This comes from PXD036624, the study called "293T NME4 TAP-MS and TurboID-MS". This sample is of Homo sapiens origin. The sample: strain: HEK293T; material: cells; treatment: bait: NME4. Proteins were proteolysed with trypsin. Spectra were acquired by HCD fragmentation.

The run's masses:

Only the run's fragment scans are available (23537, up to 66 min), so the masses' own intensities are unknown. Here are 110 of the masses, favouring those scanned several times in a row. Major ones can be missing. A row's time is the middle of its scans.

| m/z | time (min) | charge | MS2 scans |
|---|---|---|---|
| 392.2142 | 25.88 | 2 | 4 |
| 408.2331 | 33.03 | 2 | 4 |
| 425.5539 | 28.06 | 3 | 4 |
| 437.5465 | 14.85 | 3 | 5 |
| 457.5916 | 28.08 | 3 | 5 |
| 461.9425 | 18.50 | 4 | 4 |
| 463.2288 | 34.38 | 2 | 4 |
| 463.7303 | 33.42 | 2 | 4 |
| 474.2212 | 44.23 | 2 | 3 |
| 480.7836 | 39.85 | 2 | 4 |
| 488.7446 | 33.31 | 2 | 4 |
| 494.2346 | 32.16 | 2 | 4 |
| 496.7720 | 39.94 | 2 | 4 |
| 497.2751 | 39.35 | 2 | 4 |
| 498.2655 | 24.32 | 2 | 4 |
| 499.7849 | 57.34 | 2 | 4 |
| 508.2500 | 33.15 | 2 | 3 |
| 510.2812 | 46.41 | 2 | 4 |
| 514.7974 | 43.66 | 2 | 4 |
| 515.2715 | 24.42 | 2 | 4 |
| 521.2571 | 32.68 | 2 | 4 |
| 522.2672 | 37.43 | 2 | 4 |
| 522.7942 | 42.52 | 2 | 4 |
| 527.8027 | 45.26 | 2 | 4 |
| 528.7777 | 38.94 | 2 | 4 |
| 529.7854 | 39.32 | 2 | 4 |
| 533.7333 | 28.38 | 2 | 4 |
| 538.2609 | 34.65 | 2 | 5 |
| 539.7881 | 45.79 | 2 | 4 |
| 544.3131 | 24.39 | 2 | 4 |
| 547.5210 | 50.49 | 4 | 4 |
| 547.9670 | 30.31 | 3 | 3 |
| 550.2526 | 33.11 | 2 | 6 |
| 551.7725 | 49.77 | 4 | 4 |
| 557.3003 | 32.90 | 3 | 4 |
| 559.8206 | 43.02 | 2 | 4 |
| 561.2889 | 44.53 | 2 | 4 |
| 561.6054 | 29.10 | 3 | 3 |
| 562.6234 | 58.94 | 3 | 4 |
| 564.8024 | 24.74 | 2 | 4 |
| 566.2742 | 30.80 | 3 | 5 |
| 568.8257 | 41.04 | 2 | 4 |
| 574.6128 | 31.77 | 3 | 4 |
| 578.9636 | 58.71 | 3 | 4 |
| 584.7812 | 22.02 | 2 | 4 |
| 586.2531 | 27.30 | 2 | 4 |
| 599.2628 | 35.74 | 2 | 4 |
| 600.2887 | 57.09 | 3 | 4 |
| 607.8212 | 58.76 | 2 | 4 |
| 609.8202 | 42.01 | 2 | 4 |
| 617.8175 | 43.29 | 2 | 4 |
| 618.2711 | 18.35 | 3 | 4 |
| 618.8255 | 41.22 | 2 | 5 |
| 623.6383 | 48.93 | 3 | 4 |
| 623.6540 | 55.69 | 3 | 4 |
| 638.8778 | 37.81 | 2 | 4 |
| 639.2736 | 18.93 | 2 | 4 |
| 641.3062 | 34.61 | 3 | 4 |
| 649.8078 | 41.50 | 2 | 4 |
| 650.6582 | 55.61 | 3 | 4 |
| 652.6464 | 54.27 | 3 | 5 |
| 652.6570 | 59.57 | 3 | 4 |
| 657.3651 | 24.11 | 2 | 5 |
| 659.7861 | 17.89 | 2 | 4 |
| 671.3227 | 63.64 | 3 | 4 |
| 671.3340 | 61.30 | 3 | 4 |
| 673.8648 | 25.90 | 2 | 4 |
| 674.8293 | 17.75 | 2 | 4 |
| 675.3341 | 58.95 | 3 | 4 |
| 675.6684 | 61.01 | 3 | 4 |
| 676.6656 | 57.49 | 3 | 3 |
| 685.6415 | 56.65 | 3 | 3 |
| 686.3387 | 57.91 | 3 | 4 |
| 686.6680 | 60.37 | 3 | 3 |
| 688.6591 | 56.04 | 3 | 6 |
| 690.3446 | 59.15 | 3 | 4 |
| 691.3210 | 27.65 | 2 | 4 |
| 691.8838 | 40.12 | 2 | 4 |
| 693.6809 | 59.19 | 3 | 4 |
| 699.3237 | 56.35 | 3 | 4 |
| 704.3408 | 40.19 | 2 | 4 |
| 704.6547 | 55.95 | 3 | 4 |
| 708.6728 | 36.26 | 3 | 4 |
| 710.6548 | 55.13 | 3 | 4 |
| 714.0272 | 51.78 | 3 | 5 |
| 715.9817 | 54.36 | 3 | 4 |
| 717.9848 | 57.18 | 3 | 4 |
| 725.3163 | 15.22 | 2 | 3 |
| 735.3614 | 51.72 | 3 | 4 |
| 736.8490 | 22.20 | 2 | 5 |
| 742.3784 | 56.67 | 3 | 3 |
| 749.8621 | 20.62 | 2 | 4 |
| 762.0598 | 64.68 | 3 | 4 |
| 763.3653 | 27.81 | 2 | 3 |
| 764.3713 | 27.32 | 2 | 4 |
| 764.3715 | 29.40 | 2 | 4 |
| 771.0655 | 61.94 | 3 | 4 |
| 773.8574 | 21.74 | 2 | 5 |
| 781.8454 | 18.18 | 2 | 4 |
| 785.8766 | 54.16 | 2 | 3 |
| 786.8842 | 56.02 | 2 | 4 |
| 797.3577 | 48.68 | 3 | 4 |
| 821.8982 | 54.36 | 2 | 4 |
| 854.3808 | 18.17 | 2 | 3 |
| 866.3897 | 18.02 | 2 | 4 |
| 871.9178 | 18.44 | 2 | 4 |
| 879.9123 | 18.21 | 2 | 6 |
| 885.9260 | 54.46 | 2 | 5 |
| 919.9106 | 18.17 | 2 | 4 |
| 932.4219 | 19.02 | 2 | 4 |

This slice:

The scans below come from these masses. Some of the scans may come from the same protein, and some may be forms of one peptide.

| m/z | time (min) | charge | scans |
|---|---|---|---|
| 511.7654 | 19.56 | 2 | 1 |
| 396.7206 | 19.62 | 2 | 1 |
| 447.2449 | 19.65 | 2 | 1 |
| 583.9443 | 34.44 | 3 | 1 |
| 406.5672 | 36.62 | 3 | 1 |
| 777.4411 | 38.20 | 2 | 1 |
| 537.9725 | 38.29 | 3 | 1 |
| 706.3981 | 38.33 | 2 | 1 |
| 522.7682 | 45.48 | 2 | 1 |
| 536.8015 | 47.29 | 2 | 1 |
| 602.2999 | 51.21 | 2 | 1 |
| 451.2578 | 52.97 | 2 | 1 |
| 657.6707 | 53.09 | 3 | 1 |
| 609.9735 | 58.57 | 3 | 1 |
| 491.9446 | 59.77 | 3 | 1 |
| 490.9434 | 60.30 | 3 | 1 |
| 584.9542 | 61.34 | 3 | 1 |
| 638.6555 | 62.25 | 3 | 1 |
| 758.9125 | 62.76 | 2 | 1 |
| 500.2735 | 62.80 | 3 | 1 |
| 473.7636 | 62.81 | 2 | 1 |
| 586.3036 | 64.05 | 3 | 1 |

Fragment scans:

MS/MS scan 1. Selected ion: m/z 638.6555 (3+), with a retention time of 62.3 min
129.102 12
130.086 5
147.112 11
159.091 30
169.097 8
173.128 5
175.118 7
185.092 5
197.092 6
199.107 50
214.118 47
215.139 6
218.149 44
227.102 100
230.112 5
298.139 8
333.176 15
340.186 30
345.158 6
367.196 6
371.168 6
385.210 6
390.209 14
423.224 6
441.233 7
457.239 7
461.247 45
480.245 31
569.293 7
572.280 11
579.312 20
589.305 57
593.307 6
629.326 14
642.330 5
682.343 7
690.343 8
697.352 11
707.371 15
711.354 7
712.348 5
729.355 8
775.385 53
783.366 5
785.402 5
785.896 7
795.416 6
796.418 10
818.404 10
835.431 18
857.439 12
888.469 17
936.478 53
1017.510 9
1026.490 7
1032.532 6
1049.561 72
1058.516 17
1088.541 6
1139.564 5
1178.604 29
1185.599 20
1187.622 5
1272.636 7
Marked peaks:
y1: 175.118
y3: 390.209
y4: 461.247
y5: 589.305
y6: 775.385
y7: 888.469
y8: 1017.510
y9: 1088.541
y10: 1185.599
y10++: 593.307
y11: 1272.636
y14++: 785.402
b2: 214.118
b3: 345.158
b6: 642.330
b7: 729.355
b10: 1026.490
b11: 1139.564
y5-NH3: 572.280
b2-NH3: 197.092
b7-H2O: 711.354
int PAE: 298.139
int PSLS: 385.210
immonium W: 159.091
Interpretation: VNMPSLSPAELWQATNR
Assignment confidence: firm

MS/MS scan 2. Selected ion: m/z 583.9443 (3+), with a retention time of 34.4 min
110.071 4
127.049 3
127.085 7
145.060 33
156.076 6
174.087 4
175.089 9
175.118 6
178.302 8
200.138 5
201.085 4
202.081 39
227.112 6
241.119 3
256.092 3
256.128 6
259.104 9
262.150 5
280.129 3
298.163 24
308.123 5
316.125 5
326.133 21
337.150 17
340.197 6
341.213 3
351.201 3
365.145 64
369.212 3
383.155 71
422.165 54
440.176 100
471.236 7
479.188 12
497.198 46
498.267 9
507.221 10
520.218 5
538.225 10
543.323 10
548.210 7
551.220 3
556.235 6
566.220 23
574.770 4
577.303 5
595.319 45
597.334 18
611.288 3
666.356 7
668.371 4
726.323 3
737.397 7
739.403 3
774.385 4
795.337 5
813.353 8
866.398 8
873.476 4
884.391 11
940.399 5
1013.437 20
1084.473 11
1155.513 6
Marked peaks: none made
Interpretation: no confident match

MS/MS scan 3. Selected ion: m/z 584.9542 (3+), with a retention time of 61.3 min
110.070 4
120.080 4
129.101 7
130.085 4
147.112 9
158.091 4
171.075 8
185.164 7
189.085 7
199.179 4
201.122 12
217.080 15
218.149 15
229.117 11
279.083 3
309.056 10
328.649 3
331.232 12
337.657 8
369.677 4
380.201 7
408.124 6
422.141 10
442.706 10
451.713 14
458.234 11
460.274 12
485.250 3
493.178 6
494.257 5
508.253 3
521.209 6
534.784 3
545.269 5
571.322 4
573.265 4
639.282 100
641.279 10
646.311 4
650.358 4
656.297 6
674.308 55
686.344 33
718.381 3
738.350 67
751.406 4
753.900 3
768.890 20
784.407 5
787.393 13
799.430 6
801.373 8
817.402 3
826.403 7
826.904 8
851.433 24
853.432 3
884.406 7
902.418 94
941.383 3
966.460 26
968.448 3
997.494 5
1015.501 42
Marked peaks: none made
Interpretation: none found

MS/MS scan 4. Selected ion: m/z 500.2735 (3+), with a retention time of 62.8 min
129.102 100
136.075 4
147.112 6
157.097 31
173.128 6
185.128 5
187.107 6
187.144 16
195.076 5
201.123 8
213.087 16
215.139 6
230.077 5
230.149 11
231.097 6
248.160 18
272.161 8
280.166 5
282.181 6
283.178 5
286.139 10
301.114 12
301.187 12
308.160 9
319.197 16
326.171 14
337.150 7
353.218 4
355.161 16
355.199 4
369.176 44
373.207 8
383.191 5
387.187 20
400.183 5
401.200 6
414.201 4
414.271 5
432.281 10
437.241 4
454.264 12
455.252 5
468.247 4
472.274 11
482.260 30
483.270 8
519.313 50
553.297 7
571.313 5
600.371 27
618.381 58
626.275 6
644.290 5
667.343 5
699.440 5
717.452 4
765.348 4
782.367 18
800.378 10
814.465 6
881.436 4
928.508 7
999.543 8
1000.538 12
Marked peaks: none made
Interpretation: no peptide assigned

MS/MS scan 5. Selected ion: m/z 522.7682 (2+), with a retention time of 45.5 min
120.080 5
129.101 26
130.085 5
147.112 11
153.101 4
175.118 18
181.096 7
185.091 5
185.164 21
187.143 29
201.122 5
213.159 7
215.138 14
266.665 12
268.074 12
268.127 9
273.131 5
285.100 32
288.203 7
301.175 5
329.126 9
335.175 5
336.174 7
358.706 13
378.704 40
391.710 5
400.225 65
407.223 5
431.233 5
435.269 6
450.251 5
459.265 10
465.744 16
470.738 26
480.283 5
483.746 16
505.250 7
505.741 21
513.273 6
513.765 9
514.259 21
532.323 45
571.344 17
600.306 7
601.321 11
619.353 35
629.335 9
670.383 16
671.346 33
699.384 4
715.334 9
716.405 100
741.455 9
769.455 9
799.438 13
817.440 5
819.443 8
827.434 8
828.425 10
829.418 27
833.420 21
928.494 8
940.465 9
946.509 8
Marked peaks:
y1: 175.118
y2: 288.203
y3: 435.269
y4: 532.323
y4++: 266.665
y5: 619.353
y6: 716.405
y6++: 358.706
y7: 799.438
y7++: 400.225
y8++: 465.744
b3: 329.126
y5-H2O++: 301.175
y6-NH3: 699.384
y7-NH3++: 391.710
parent-H2O++: 513.765
int T[Dehydrated]P-CO: 153.101
int T[Dehydrated]P: 181.096
int PS: 185.091
int T[Dehydrated]PS: 268.127
immonium F: 120.080
Interpretation: NMT[Dehydrated]PSPFLR
Assignment confidence: good

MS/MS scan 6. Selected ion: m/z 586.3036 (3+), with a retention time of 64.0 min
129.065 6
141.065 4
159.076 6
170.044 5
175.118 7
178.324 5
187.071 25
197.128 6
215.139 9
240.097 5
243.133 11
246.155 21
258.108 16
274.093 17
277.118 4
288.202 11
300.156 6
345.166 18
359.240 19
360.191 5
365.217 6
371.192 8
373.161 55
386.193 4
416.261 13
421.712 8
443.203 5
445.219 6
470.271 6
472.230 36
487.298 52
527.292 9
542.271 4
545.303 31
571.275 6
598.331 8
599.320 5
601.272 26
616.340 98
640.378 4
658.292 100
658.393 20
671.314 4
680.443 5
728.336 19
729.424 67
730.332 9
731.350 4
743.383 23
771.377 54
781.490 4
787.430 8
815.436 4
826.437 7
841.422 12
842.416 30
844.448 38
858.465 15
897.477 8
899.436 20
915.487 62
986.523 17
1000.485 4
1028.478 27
Marked peaks:
y1: 175.118
y4: 545.303
y6: 729.424
y6++: 365.217
y7: 858.465
y8: 986.523
b6: 771.377
b6++: 386.193
b7: 899.436
b8: 1028.478
y4-H2O: 527.292
y5-H2O: 640.378
a6: 743.383
a8: 1000.485
int QIE: 371.192
Interpretation: EE[Dehydrated]M[Oxidation]KRVQEALQIER
Assignment confidence: speculative
Next best: E[Dehydrated]EM[Oxidation]KRVQEALQIER [speculative]
The doubt is over which residue is modified.

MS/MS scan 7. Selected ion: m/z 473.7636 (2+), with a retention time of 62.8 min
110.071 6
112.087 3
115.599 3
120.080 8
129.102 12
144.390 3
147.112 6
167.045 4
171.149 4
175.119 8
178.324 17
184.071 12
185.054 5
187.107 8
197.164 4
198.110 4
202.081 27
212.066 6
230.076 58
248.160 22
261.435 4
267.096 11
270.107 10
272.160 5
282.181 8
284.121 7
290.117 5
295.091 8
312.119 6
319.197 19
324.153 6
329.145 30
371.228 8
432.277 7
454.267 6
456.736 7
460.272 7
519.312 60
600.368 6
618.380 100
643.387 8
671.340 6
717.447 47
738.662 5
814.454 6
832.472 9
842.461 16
Marked peaks:
y1: 147.112
y2: 248.160
y3: 319.197
y4: 432.277
y5: 519.312
y6: 618.380
y7: 717.447
y8: 832.472
b2: 230.076
b3: 329.145
y1-H2O: 129.102
y6-H2O: 600.368
b2-H2O: 212.066
b3-NH3: 312.119
a2: 202.081
int VS: 187.107
int SLA: 272.160
int VSLA: 371.228
Interpretation: NDVVSLATK
Assignment confidence: firm

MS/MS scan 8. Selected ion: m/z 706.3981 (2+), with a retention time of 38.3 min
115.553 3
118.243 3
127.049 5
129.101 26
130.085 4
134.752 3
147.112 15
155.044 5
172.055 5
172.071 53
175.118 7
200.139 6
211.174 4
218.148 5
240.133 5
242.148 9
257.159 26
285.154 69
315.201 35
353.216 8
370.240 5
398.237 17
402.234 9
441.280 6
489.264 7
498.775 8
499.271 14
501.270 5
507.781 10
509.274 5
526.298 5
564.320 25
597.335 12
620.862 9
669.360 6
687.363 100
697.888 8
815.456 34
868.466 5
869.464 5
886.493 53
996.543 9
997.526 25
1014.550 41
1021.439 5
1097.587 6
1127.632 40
Marked peaks:
y1: 147.112
y2: 218.148
y3: 315.201
y4: 402.234
y5: 489.264
y7: 687.363
y8: 815.456
y9: 886.493
y10: 1014.550
y10++: 507.781
y11: 1127.632
y11++: 564.320
y12++: 620.862
b2: 172.071
b3: 285.154
b4: 398.237
b5: 526.298
b6: 597.335
b11: 1097.587
y1-H2O: 129.101
y1-NH3: 130.085
y2-H2O: 200.139
y9-NH3: 869.464
y10-H2O: 996.543
y10-NH3: 997.526
y10-H2O++: 498.775
y10-NH3++: 499.271
b2-NH3: 155.044
b5-NH3: 509.274
a3: 257.159
a4: 370.240
int LQ: 242.148
int LQAK: 441.280
Interpretation: GNILQAKPTSSPAK
Assignment confidence: firm

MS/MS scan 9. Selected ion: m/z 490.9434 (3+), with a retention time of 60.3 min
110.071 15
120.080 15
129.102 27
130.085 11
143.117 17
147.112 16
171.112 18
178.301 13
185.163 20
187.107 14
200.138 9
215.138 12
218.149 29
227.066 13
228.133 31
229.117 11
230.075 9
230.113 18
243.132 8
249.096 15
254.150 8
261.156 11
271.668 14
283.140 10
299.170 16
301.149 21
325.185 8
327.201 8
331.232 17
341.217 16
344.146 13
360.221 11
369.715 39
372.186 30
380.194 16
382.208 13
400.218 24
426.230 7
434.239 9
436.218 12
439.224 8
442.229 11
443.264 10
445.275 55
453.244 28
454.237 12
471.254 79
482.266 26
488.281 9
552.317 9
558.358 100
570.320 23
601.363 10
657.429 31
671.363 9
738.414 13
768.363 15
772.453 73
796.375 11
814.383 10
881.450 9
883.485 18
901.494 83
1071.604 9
Marked peaks:
y1: 147.112
y2: 218.149
y3: 331.232
y4: 445.275
y5: 558.358
y6: 657.429
y7: 772.453
y8: 901.494
y10: 1071.604
y12+++: 434.239
b2: 171.112
b4: 400.218
b5: 471.254
b6: 570.320
b8: 814.383
y1-H2O: 129.102
y1-NH3: 130.085
y2-H2O: 200.138
y8-H2O: 883.485
b3-H2O: 254.150
b4-H2O: 382.208
b5-H2O: 453.244
b8-H2O: 796.375
a2: 143.117
int LN: 228.133
int VE: 229.117
int TQ: 230.113
int ATQ-H2O: 283.140
int QAV: 299.170
int ATQ: 301.149
int VLN: 327.201
int LNI: 341.217
int VED: 344.146
int ATQA: 372.186
int DVLN: 442.229
Interpretation: VATQAVEDVLNIAK
Assignment confidence: firm

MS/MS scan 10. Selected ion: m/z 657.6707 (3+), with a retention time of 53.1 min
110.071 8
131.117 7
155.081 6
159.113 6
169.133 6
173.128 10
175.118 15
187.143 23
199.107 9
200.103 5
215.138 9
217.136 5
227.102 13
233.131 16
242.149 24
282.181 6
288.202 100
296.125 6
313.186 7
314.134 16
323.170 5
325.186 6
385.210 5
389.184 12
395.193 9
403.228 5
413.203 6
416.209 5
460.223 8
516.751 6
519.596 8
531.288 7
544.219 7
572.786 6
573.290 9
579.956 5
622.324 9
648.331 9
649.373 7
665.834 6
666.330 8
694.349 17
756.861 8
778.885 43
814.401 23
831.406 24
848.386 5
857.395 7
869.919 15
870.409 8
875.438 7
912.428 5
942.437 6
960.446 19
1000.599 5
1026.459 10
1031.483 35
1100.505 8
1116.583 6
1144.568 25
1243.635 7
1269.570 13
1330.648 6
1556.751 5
Marked peaks: none made
Interpretation: unidentified

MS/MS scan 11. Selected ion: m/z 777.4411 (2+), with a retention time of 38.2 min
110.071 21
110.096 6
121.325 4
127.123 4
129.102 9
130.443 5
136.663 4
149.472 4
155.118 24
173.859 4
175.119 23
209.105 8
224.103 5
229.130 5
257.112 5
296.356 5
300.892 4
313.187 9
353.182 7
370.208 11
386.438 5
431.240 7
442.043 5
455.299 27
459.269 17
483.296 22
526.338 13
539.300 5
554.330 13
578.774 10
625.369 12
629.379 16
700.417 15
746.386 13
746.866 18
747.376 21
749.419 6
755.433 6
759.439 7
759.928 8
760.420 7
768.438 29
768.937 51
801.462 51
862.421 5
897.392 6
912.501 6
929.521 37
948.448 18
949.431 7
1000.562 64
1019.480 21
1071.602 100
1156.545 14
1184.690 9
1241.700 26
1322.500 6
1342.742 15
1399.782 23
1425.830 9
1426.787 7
Marked peaks:
y1: 175.119
y5: 459.269
y7: 629.379
y8: 700.417
y9: 801.462
y10: 929.521
y11: 1000.562
y12: 1071.602
y13: 1184.690
y14: 1241.700
y15: 1342.742
y16: 1399.782
b1: 155.118
b3: 313.187
b4: 370.208
b5: 483.296
b6: 554.330
b7: 625.369
y2-NH3: 229.130
y10-NH3: 912.501
b4-NH3: 353.182
b12-H2O++: 539.300
a1: 127.123
a5: 455.299
a6: 526.338
parent-H2O++: 768.438
parent-NH3++: 768.937
Interpretation: [Delta:H(2)C(2)]-KGTGIAAQTAGIAAAAR
Assignment confidence: good

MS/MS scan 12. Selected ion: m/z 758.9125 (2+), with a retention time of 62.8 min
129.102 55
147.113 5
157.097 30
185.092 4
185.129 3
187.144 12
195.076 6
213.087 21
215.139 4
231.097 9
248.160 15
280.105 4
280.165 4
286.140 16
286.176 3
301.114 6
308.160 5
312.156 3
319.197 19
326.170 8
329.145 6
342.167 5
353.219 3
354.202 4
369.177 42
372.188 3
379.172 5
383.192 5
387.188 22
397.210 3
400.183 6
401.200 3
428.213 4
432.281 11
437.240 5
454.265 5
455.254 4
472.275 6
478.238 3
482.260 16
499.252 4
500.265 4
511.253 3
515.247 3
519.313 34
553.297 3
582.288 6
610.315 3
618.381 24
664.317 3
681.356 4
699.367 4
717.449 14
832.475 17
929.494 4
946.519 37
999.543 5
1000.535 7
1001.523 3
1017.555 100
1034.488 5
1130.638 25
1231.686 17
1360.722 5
Compared with scan 7, this peptide measures about 570.30 Da heavier. The peaks in common include scan 7's y1, y2, y3, y4, y5, y6, y7 and y8.
Marked peaks:
y1: 147.113
y2: 248.160
y3: 319.197
y4: 432.281
y5: 519.313
y6: 618.381
y7: 717.449
y8: 832.475
y9: 946.519
y10: 1017.555
y11: 1130.638
y12: 1231.686
y13: 1360.722
b2: 157.097
b3: 286.140
b4: 387.188
y9-NH3: 929.494
y10-H2O: 999.543
y10-NH3: 1000.535
b4-H2O: 369.177
b5-H2O: 482.260
b6-H2O: 553.297
a2: 129.102
int IA: 185.129
int TI-CO: 187.144
int ET-H2O: 213.087
int TI: 215.139
int ET: 231.097
int TIA: 286.176
int AND: 301.114
int NDV: 329.145
int ANDV: 400.183
int DVVS: 401.200
int NDVV: 428.213
Interpretation: GVETIANDVVSLATK
Assignment confidence: firm

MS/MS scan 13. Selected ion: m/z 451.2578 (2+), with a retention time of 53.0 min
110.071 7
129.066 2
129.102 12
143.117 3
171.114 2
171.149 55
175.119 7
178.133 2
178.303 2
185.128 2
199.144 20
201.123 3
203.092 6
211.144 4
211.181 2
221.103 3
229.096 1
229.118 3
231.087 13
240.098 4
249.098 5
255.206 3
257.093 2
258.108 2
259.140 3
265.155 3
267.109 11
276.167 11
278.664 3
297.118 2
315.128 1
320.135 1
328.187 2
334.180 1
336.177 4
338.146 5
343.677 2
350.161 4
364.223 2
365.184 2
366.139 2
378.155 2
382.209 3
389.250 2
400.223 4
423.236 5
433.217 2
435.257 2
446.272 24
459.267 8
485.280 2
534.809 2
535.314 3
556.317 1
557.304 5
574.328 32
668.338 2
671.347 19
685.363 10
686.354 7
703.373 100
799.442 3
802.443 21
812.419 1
Marked peaks:
y1: 175.119
y2: 276.167
y3: 389.250
y4: 446.272
y5: 574.328
y6: 703.373
y7: 802.443
b2: 199.144
b3: 328.187
y2-NH3: 259.140
y5-H2O: 556.317
y5-NH3: 557.304
y5-H2O++: 278.664
y6-H2O: 685.363
y6-NH3: 686.354
y6-NH3++: 343.677
a2: 171.149
int GI-CO: 143.117
int GI: 171.114
int VE-CO: 201.123
int VE: 229.118
int EQ-H2O: 240.098
int EQ: 258.108
int EQG-H2O: 297.118
int EQG: 315.128
Interpretation: VVEQGITR
Assignment confidence: firm

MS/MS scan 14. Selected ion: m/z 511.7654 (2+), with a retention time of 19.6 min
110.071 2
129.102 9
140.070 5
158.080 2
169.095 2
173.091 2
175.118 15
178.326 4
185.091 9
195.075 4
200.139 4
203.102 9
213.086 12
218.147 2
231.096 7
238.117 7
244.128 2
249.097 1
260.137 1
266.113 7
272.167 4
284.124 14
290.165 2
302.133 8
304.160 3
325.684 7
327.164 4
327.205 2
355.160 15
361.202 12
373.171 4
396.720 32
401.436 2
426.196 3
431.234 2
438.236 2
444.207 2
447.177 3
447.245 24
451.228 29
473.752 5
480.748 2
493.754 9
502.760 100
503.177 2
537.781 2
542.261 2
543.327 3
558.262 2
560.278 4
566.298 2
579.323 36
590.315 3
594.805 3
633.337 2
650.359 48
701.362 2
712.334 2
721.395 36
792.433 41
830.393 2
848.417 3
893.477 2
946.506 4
Marked peaks:
y1: 175.118
y2: 304.160
y3: 451.228
y4: 579.323
y4++: 290.165
y5: 650.359
y5++: 325.684
y6: 721.395
y6++: 361.202
y7: 792.433
y7++: 396.720
y8: 893.477
y8++: 447.245
b2: 231.096
b3: 302.133
b4: 373.171
b5: 444.207
b8: 848.417
y5-NH3: 633.337
y8-H2O++: 438.236
b2-H2O: 213.086
b3-H2O: 284.124
b4-H2O: 355.160
b5-H2O: 426.196
b7-H2O: 701.362
b8-H2O: 830.393
a2: 203.102
parent-H2O++: 502.760
int TA: 173.091
int AK: 200.139
int TAA: 244.128
Interpretation: ETAAAKFER
Assignment confidence: firm

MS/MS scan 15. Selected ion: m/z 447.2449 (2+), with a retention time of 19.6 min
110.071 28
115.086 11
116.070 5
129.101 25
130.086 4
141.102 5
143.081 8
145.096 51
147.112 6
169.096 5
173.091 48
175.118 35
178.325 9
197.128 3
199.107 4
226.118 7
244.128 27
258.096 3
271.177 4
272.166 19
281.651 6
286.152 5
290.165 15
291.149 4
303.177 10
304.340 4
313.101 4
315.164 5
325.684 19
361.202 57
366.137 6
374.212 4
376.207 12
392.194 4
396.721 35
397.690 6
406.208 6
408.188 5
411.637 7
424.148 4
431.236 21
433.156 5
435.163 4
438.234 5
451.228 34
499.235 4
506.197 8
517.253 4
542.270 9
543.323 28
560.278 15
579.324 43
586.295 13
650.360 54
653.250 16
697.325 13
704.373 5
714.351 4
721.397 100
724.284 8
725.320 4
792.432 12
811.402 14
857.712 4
Compared with scan 14, this peptide measures about 129.04 Da lighter. The peaks in common include scan 14's y4, y4++, y5, y5++, y6, y6++, y7 and y7++. Moved by the same mass: that scan's b3 to 173.091 (b2 here), b4 to 244.128 (b3 here), b5 to 315.164 (b4 here).
Marked peaks:
y1: 175.118
y3: 451.228
y4: 579.324
y4++: 290.165
y5: 650.360
y5++: 325.684
y6: 721.397
y6++: 361.202
y7: 792.432
y7++: 396.721
b2: 173.091
b3: 244.128
b4: 315.164
y2-H2O: 286.152
y4-NH3++: 281.651
y6-NH3: 704.373
b3-H2O: 226.118
a2: 145.096
parent-H2O++: 438.234
int AA-CO: 115.086
int AA: 143.081
int AAK: 271.177
Interpretation: TAAAKFER
Assignment confidence: firm

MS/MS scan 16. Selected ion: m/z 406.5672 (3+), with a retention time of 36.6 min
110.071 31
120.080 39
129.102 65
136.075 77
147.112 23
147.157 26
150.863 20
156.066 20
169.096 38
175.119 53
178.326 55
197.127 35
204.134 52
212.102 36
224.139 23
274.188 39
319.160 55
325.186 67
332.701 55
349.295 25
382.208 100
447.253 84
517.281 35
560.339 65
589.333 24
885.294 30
Marked peaks:
y1: 147.112
y2: 204.134
y3: 319.160
y4: 447.253
y5: 560.339
b2: 197.127
b3: 325.186
b4: 382.208
y1-H2O: 129.102
immonium Y: 136.075
Interpretation: [Delta:H(2)C(2)]-IGQGYLIKDGK
Assignment confidence: good

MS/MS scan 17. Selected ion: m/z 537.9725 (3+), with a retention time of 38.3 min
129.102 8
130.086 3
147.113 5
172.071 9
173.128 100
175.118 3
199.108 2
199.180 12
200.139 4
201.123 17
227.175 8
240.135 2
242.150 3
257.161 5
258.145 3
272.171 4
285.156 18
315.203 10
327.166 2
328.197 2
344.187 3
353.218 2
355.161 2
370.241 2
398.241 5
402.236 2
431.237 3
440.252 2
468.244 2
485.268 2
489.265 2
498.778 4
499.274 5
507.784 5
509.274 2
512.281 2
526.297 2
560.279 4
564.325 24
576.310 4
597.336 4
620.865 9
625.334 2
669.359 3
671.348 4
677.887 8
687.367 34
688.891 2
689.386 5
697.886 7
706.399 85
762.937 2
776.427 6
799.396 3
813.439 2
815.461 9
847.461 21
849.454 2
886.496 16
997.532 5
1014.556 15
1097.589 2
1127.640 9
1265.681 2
Relative to scan 8, the neutral mass is about 200.11 Da heavier. Recurring here: scan 8's y7, y8, y9, y10, y10++, y11, y11++ and y12++. Moved by the same mass: that scan's b3 to 485.268 (b5 here).
Marked peaks:
y1: 147.113
y3: 315.203
y4: 402.236
y5: 489.265
y7: 687.367
y7++: 344.187
y8: 815.461
y9: 886.496
y10: 1014.556
y10++: 507.784
y11: 1127.640
y11++: 564.325
y12++: 620.865
y13++: 677.887
y14++: 706.399
y15++: 762.937
b2: 201.123
b3: 258.145
b5: 485.268
b14++: 697.886
y1-H2O: 129.102
y1-NH3: 130.086
y2-H2O: 200.139
y7-H2O: 669.359
y10-NH3: 997.532
y10-H2O++: 498.778
y10-NH3++: 499.274
b3-H2O: 240.135
b4-NH3: 355.161
b5-NH3: 468.244
a2: 173.128
int GN: 172.071
int PT: 199.108
int IL-CO: 199.180
int IL: 227.175
int LQ: 242.150
int LGN: 285.156
int QAK: 328.197
int LGNI: 398.241
Interpretation: SLGNILQAKPTSSPAK
Assignment confidence: firm

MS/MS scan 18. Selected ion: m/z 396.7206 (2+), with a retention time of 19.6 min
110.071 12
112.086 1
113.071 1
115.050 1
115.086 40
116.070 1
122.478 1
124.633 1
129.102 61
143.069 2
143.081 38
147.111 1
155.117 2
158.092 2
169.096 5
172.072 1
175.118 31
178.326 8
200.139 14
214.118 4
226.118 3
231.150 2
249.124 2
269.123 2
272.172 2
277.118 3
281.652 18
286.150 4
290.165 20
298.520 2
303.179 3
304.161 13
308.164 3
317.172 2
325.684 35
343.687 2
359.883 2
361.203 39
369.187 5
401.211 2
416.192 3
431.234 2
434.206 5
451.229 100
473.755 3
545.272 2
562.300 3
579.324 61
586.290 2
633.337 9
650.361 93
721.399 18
Relative to scan 15, this peptide measures about 101.05 Da lighter. Shared peaks include that scan's y1, y3, y4, y4++, y5, y5++, y6 and y6++. Shifted by that mass: that scan's b3 to 143.081 (b2 here), b4 to 214.118 (b3 here).
Marked peaks:
y1: 175.118
y2: 304.161
y3: 451.229
y4: 579.324
y4++: 290.165
y5: 650.361
y5++: 325.684
y6: 721.399
y6++: 361.203
b2: 143.081
b3: 214.118
y1-NH3: 158.092
y2-H2O: 286.150
y3-NH3: 434.206
y4-NH3: 562.300
y4-NH3++: 281.652
y5-NH3: 633.337
y5-NH3++: 317.172
a2: 115.086
int AK: 200.139
int FE-CO: 249.124
int FE: 277.118
immonium R-NH3: 112.086
Interpretation: AAAKFER
Assignment confidence: firm

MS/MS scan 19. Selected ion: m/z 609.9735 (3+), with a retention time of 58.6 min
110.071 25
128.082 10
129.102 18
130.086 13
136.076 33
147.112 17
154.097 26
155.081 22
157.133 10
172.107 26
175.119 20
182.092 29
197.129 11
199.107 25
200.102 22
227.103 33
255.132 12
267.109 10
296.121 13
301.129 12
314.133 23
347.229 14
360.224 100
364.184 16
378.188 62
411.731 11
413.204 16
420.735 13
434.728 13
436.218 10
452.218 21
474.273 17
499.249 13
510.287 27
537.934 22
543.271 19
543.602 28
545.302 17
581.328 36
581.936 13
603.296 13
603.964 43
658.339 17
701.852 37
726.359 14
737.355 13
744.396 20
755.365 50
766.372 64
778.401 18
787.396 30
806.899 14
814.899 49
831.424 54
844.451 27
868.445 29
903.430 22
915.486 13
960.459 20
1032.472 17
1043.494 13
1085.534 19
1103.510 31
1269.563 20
Marked peaks:
y1: 147.112
y3: 347.229
y4: 510.287
y5: 581.328
y6: 744.396
y7: 831.424
y8: 960.459
y13++: 787.396
b2: 255.132
b6: 755.365
b6++: 378.188
b7: 868.445
b7++: 434.728
b8++: 499.249
y1-H2O: 129.102
y1-NH3: 130.086
y6-NH3++: 364.184
y13-H2O++: 778.401
b6-H2O: 737.355
parent-H2O+++: 603.964
immonium Y: 136.076
Interpretation: [Delta:H(2)C(2)]-IDTRNELESYAYSLK
Assignment confidence: good

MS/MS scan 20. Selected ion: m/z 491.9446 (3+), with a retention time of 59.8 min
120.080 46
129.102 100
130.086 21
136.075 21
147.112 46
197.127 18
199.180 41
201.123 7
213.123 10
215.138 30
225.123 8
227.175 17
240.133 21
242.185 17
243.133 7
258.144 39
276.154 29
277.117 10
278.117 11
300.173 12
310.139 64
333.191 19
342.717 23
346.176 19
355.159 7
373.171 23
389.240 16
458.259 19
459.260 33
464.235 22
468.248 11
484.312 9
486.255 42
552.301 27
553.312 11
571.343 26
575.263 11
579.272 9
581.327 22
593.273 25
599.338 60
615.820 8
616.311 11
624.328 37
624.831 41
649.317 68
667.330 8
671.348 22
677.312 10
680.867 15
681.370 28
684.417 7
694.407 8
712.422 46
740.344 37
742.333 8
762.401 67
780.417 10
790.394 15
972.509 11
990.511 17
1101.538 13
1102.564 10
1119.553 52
Marked peaks:
y1: 147.112
y2: 276.154
y3: 389.240
y4: 552.301
y5: 649.317
y6: 762.401
y8: 990.511
y9: 1119.553
y10++: 624.328
y11++: 680.867
b2: 227.175
b4: 484.312
b5: 599.338
b5++: 300.173
b6: 712.422
y1-H2O: 129.102
y1-NH3: 130.086
y2-H2O: 258.144
y8-H2O: 972.509
y9-H2O: 1101.538
y10-NH3++: 615.820
b5-H2O: 581.327
b6-H2O: 694.407
a2: 199.180
a5: 571.343
int LE-CO: 215.138
int LE-H2O: 225.123
int LK: 242.185
int LE: 243.133
int KED-H2O: 355.159
int KED: 373.171
int LKED: 486.255
immonium Y: 136.075
y10++ 13C: 624.831
Interpretation: ILKEDILN[Ammonia-loss]YLEK
Assignment confidence: fair

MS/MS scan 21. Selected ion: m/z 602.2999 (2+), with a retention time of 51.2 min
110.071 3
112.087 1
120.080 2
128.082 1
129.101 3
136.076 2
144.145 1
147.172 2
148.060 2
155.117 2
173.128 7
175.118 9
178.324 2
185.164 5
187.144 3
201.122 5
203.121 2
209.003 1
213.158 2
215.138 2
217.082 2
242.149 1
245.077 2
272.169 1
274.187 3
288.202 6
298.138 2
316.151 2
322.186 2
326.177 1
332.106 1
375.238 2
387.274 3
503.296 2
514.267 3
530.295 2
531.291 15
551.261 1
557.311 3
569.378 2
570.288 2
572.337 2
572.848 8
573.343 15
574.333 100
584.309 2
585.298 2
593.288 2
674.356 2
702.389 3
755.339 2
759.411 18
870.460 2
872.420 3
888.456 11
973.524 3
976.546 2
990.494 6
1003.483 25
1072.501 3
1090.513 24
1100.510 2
Marked peaks:
y1: 175.118
y2: 274.187
y3: 387.274
y4: 573.343
y5: 702.389
y6: 759.411
y7: 888.456
y8: 1003.483
y9: 1090.513
b2: 201.122
b3: 316.151
y9-H2O: 1072.501
b3-H2O: 298.138
a2: 173.128
parent-H2O++: 593.288
int SDE: 332.106
immonium R-NH3: 112.087
Interpretation: LSDEGEWLVR
Assignment confidence: firm

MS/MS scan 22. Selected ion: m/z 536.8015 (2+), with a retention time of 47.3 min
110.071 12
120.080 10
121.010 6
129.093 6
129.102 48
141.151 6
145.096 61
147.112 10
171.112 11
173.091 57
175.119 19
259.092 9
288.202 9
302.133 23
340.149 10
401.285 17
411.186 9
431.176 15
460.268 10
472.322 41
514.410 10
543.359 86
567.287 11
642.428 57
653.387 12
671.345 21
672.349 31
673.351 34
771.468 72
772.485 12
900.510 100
Marked peaks:
y1: 175.119
y2: 288.202
y3: 401.285
y4: 472.322
y5: 543.359
y6: 642.428
y7: 771.468
y8: 900.510
b2: 173.091
b3: 302.133
b4: 431.176
a2: 145.096
int VA: 171.112
int EE: 259.092
Interpretation: TAEEVAALIR
Assignment confidence: firm

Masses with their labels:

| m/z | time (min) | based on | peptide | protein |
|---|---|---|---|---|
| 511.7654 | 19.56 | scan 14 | ETAAAKFER | RNASE1 of Bos taurus, a contaminant |
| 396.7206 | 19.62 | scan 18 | AAAKFER | RNASE1 of Bos taurus, a contaminant |
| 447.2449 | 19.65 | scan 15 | TAAAKFER | RNASE1 of Bos taurus, a contaminant |
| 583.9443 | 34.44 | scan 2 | not assigned | - |
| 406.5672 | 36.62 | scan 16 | [Delta:H(2)C(2)]-IGQGYLIKDGK | RPL3 |
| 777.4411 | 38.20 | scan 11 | [Delta:H(2)C(2)]-KGTGIAAQTAGIAAAAR | MRPS11 |
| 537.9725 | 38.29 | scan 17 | SLGNILQAKPTSSPAK | TCOF1 |
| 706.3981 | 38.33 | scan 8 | GNILQAKPTSSPAK | TCOF1 |
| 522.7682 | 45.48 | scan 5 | NMT[Dehydrated]PSPFLR | MRPS25 |
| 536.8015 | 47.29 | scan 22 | TAEEVAALIR | PRPF8 |
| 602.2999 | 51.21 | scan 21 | LSDEGEWLVR | POLG |
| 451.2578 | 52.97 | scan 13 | VVEQGITR | DAP3 |
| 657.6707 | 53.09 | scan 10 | not assigned | - |
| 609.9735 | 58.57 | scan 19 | [Delta:H(2)C(2)]-IDTRNELESYAYSLK | HSPA5 |
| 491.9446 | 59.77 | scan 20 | ILKEDILN[Ammonia-loss]YLEK (uncertain) | DBT, if the peptide is right |
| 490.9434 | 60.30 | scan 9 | VATQAVEDVLNIAK | NADK2 |
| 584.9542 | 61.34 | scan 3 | not assigned | - |
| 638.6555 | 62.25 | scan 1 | VNMPSLSPAELWQATNR | PARS2 |
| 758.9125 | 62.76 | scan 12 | GVETIANDVVSLATK | DLAT |
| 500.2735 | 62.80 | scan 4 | not assigned | - |
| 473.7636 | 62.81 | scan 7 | NDVVSLATK | DLAT |
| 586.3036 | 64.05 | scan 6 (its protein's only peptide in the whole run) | EE[Dehydrated]M[Oxidation]KRVQEALQIER (only a guess) | CENPE, if the peptide is right (rests on one peptide) |

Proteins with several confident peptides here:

- Scans 7 and 12: 2 peptides of Dihydrolipoyllysine-residue acetyltransferase component of pyruvate dehydrogenase complex, mitochondrial (DLAT, P10515). These scans cover residues 533-547 of its 647 residues.
- Scans 8 and 17: 2 peptides of Treacle protein (TCOF1, Q13428). These scans cover residues 571-586 of its 1488 residues.
- Scans 14, 15 and 18: 3 peptides of Ribonuclease pancreatic (RNASE1, P61823, Bos taurus), a common contaminant. These scans cover residues 28-36 of its 150 residues.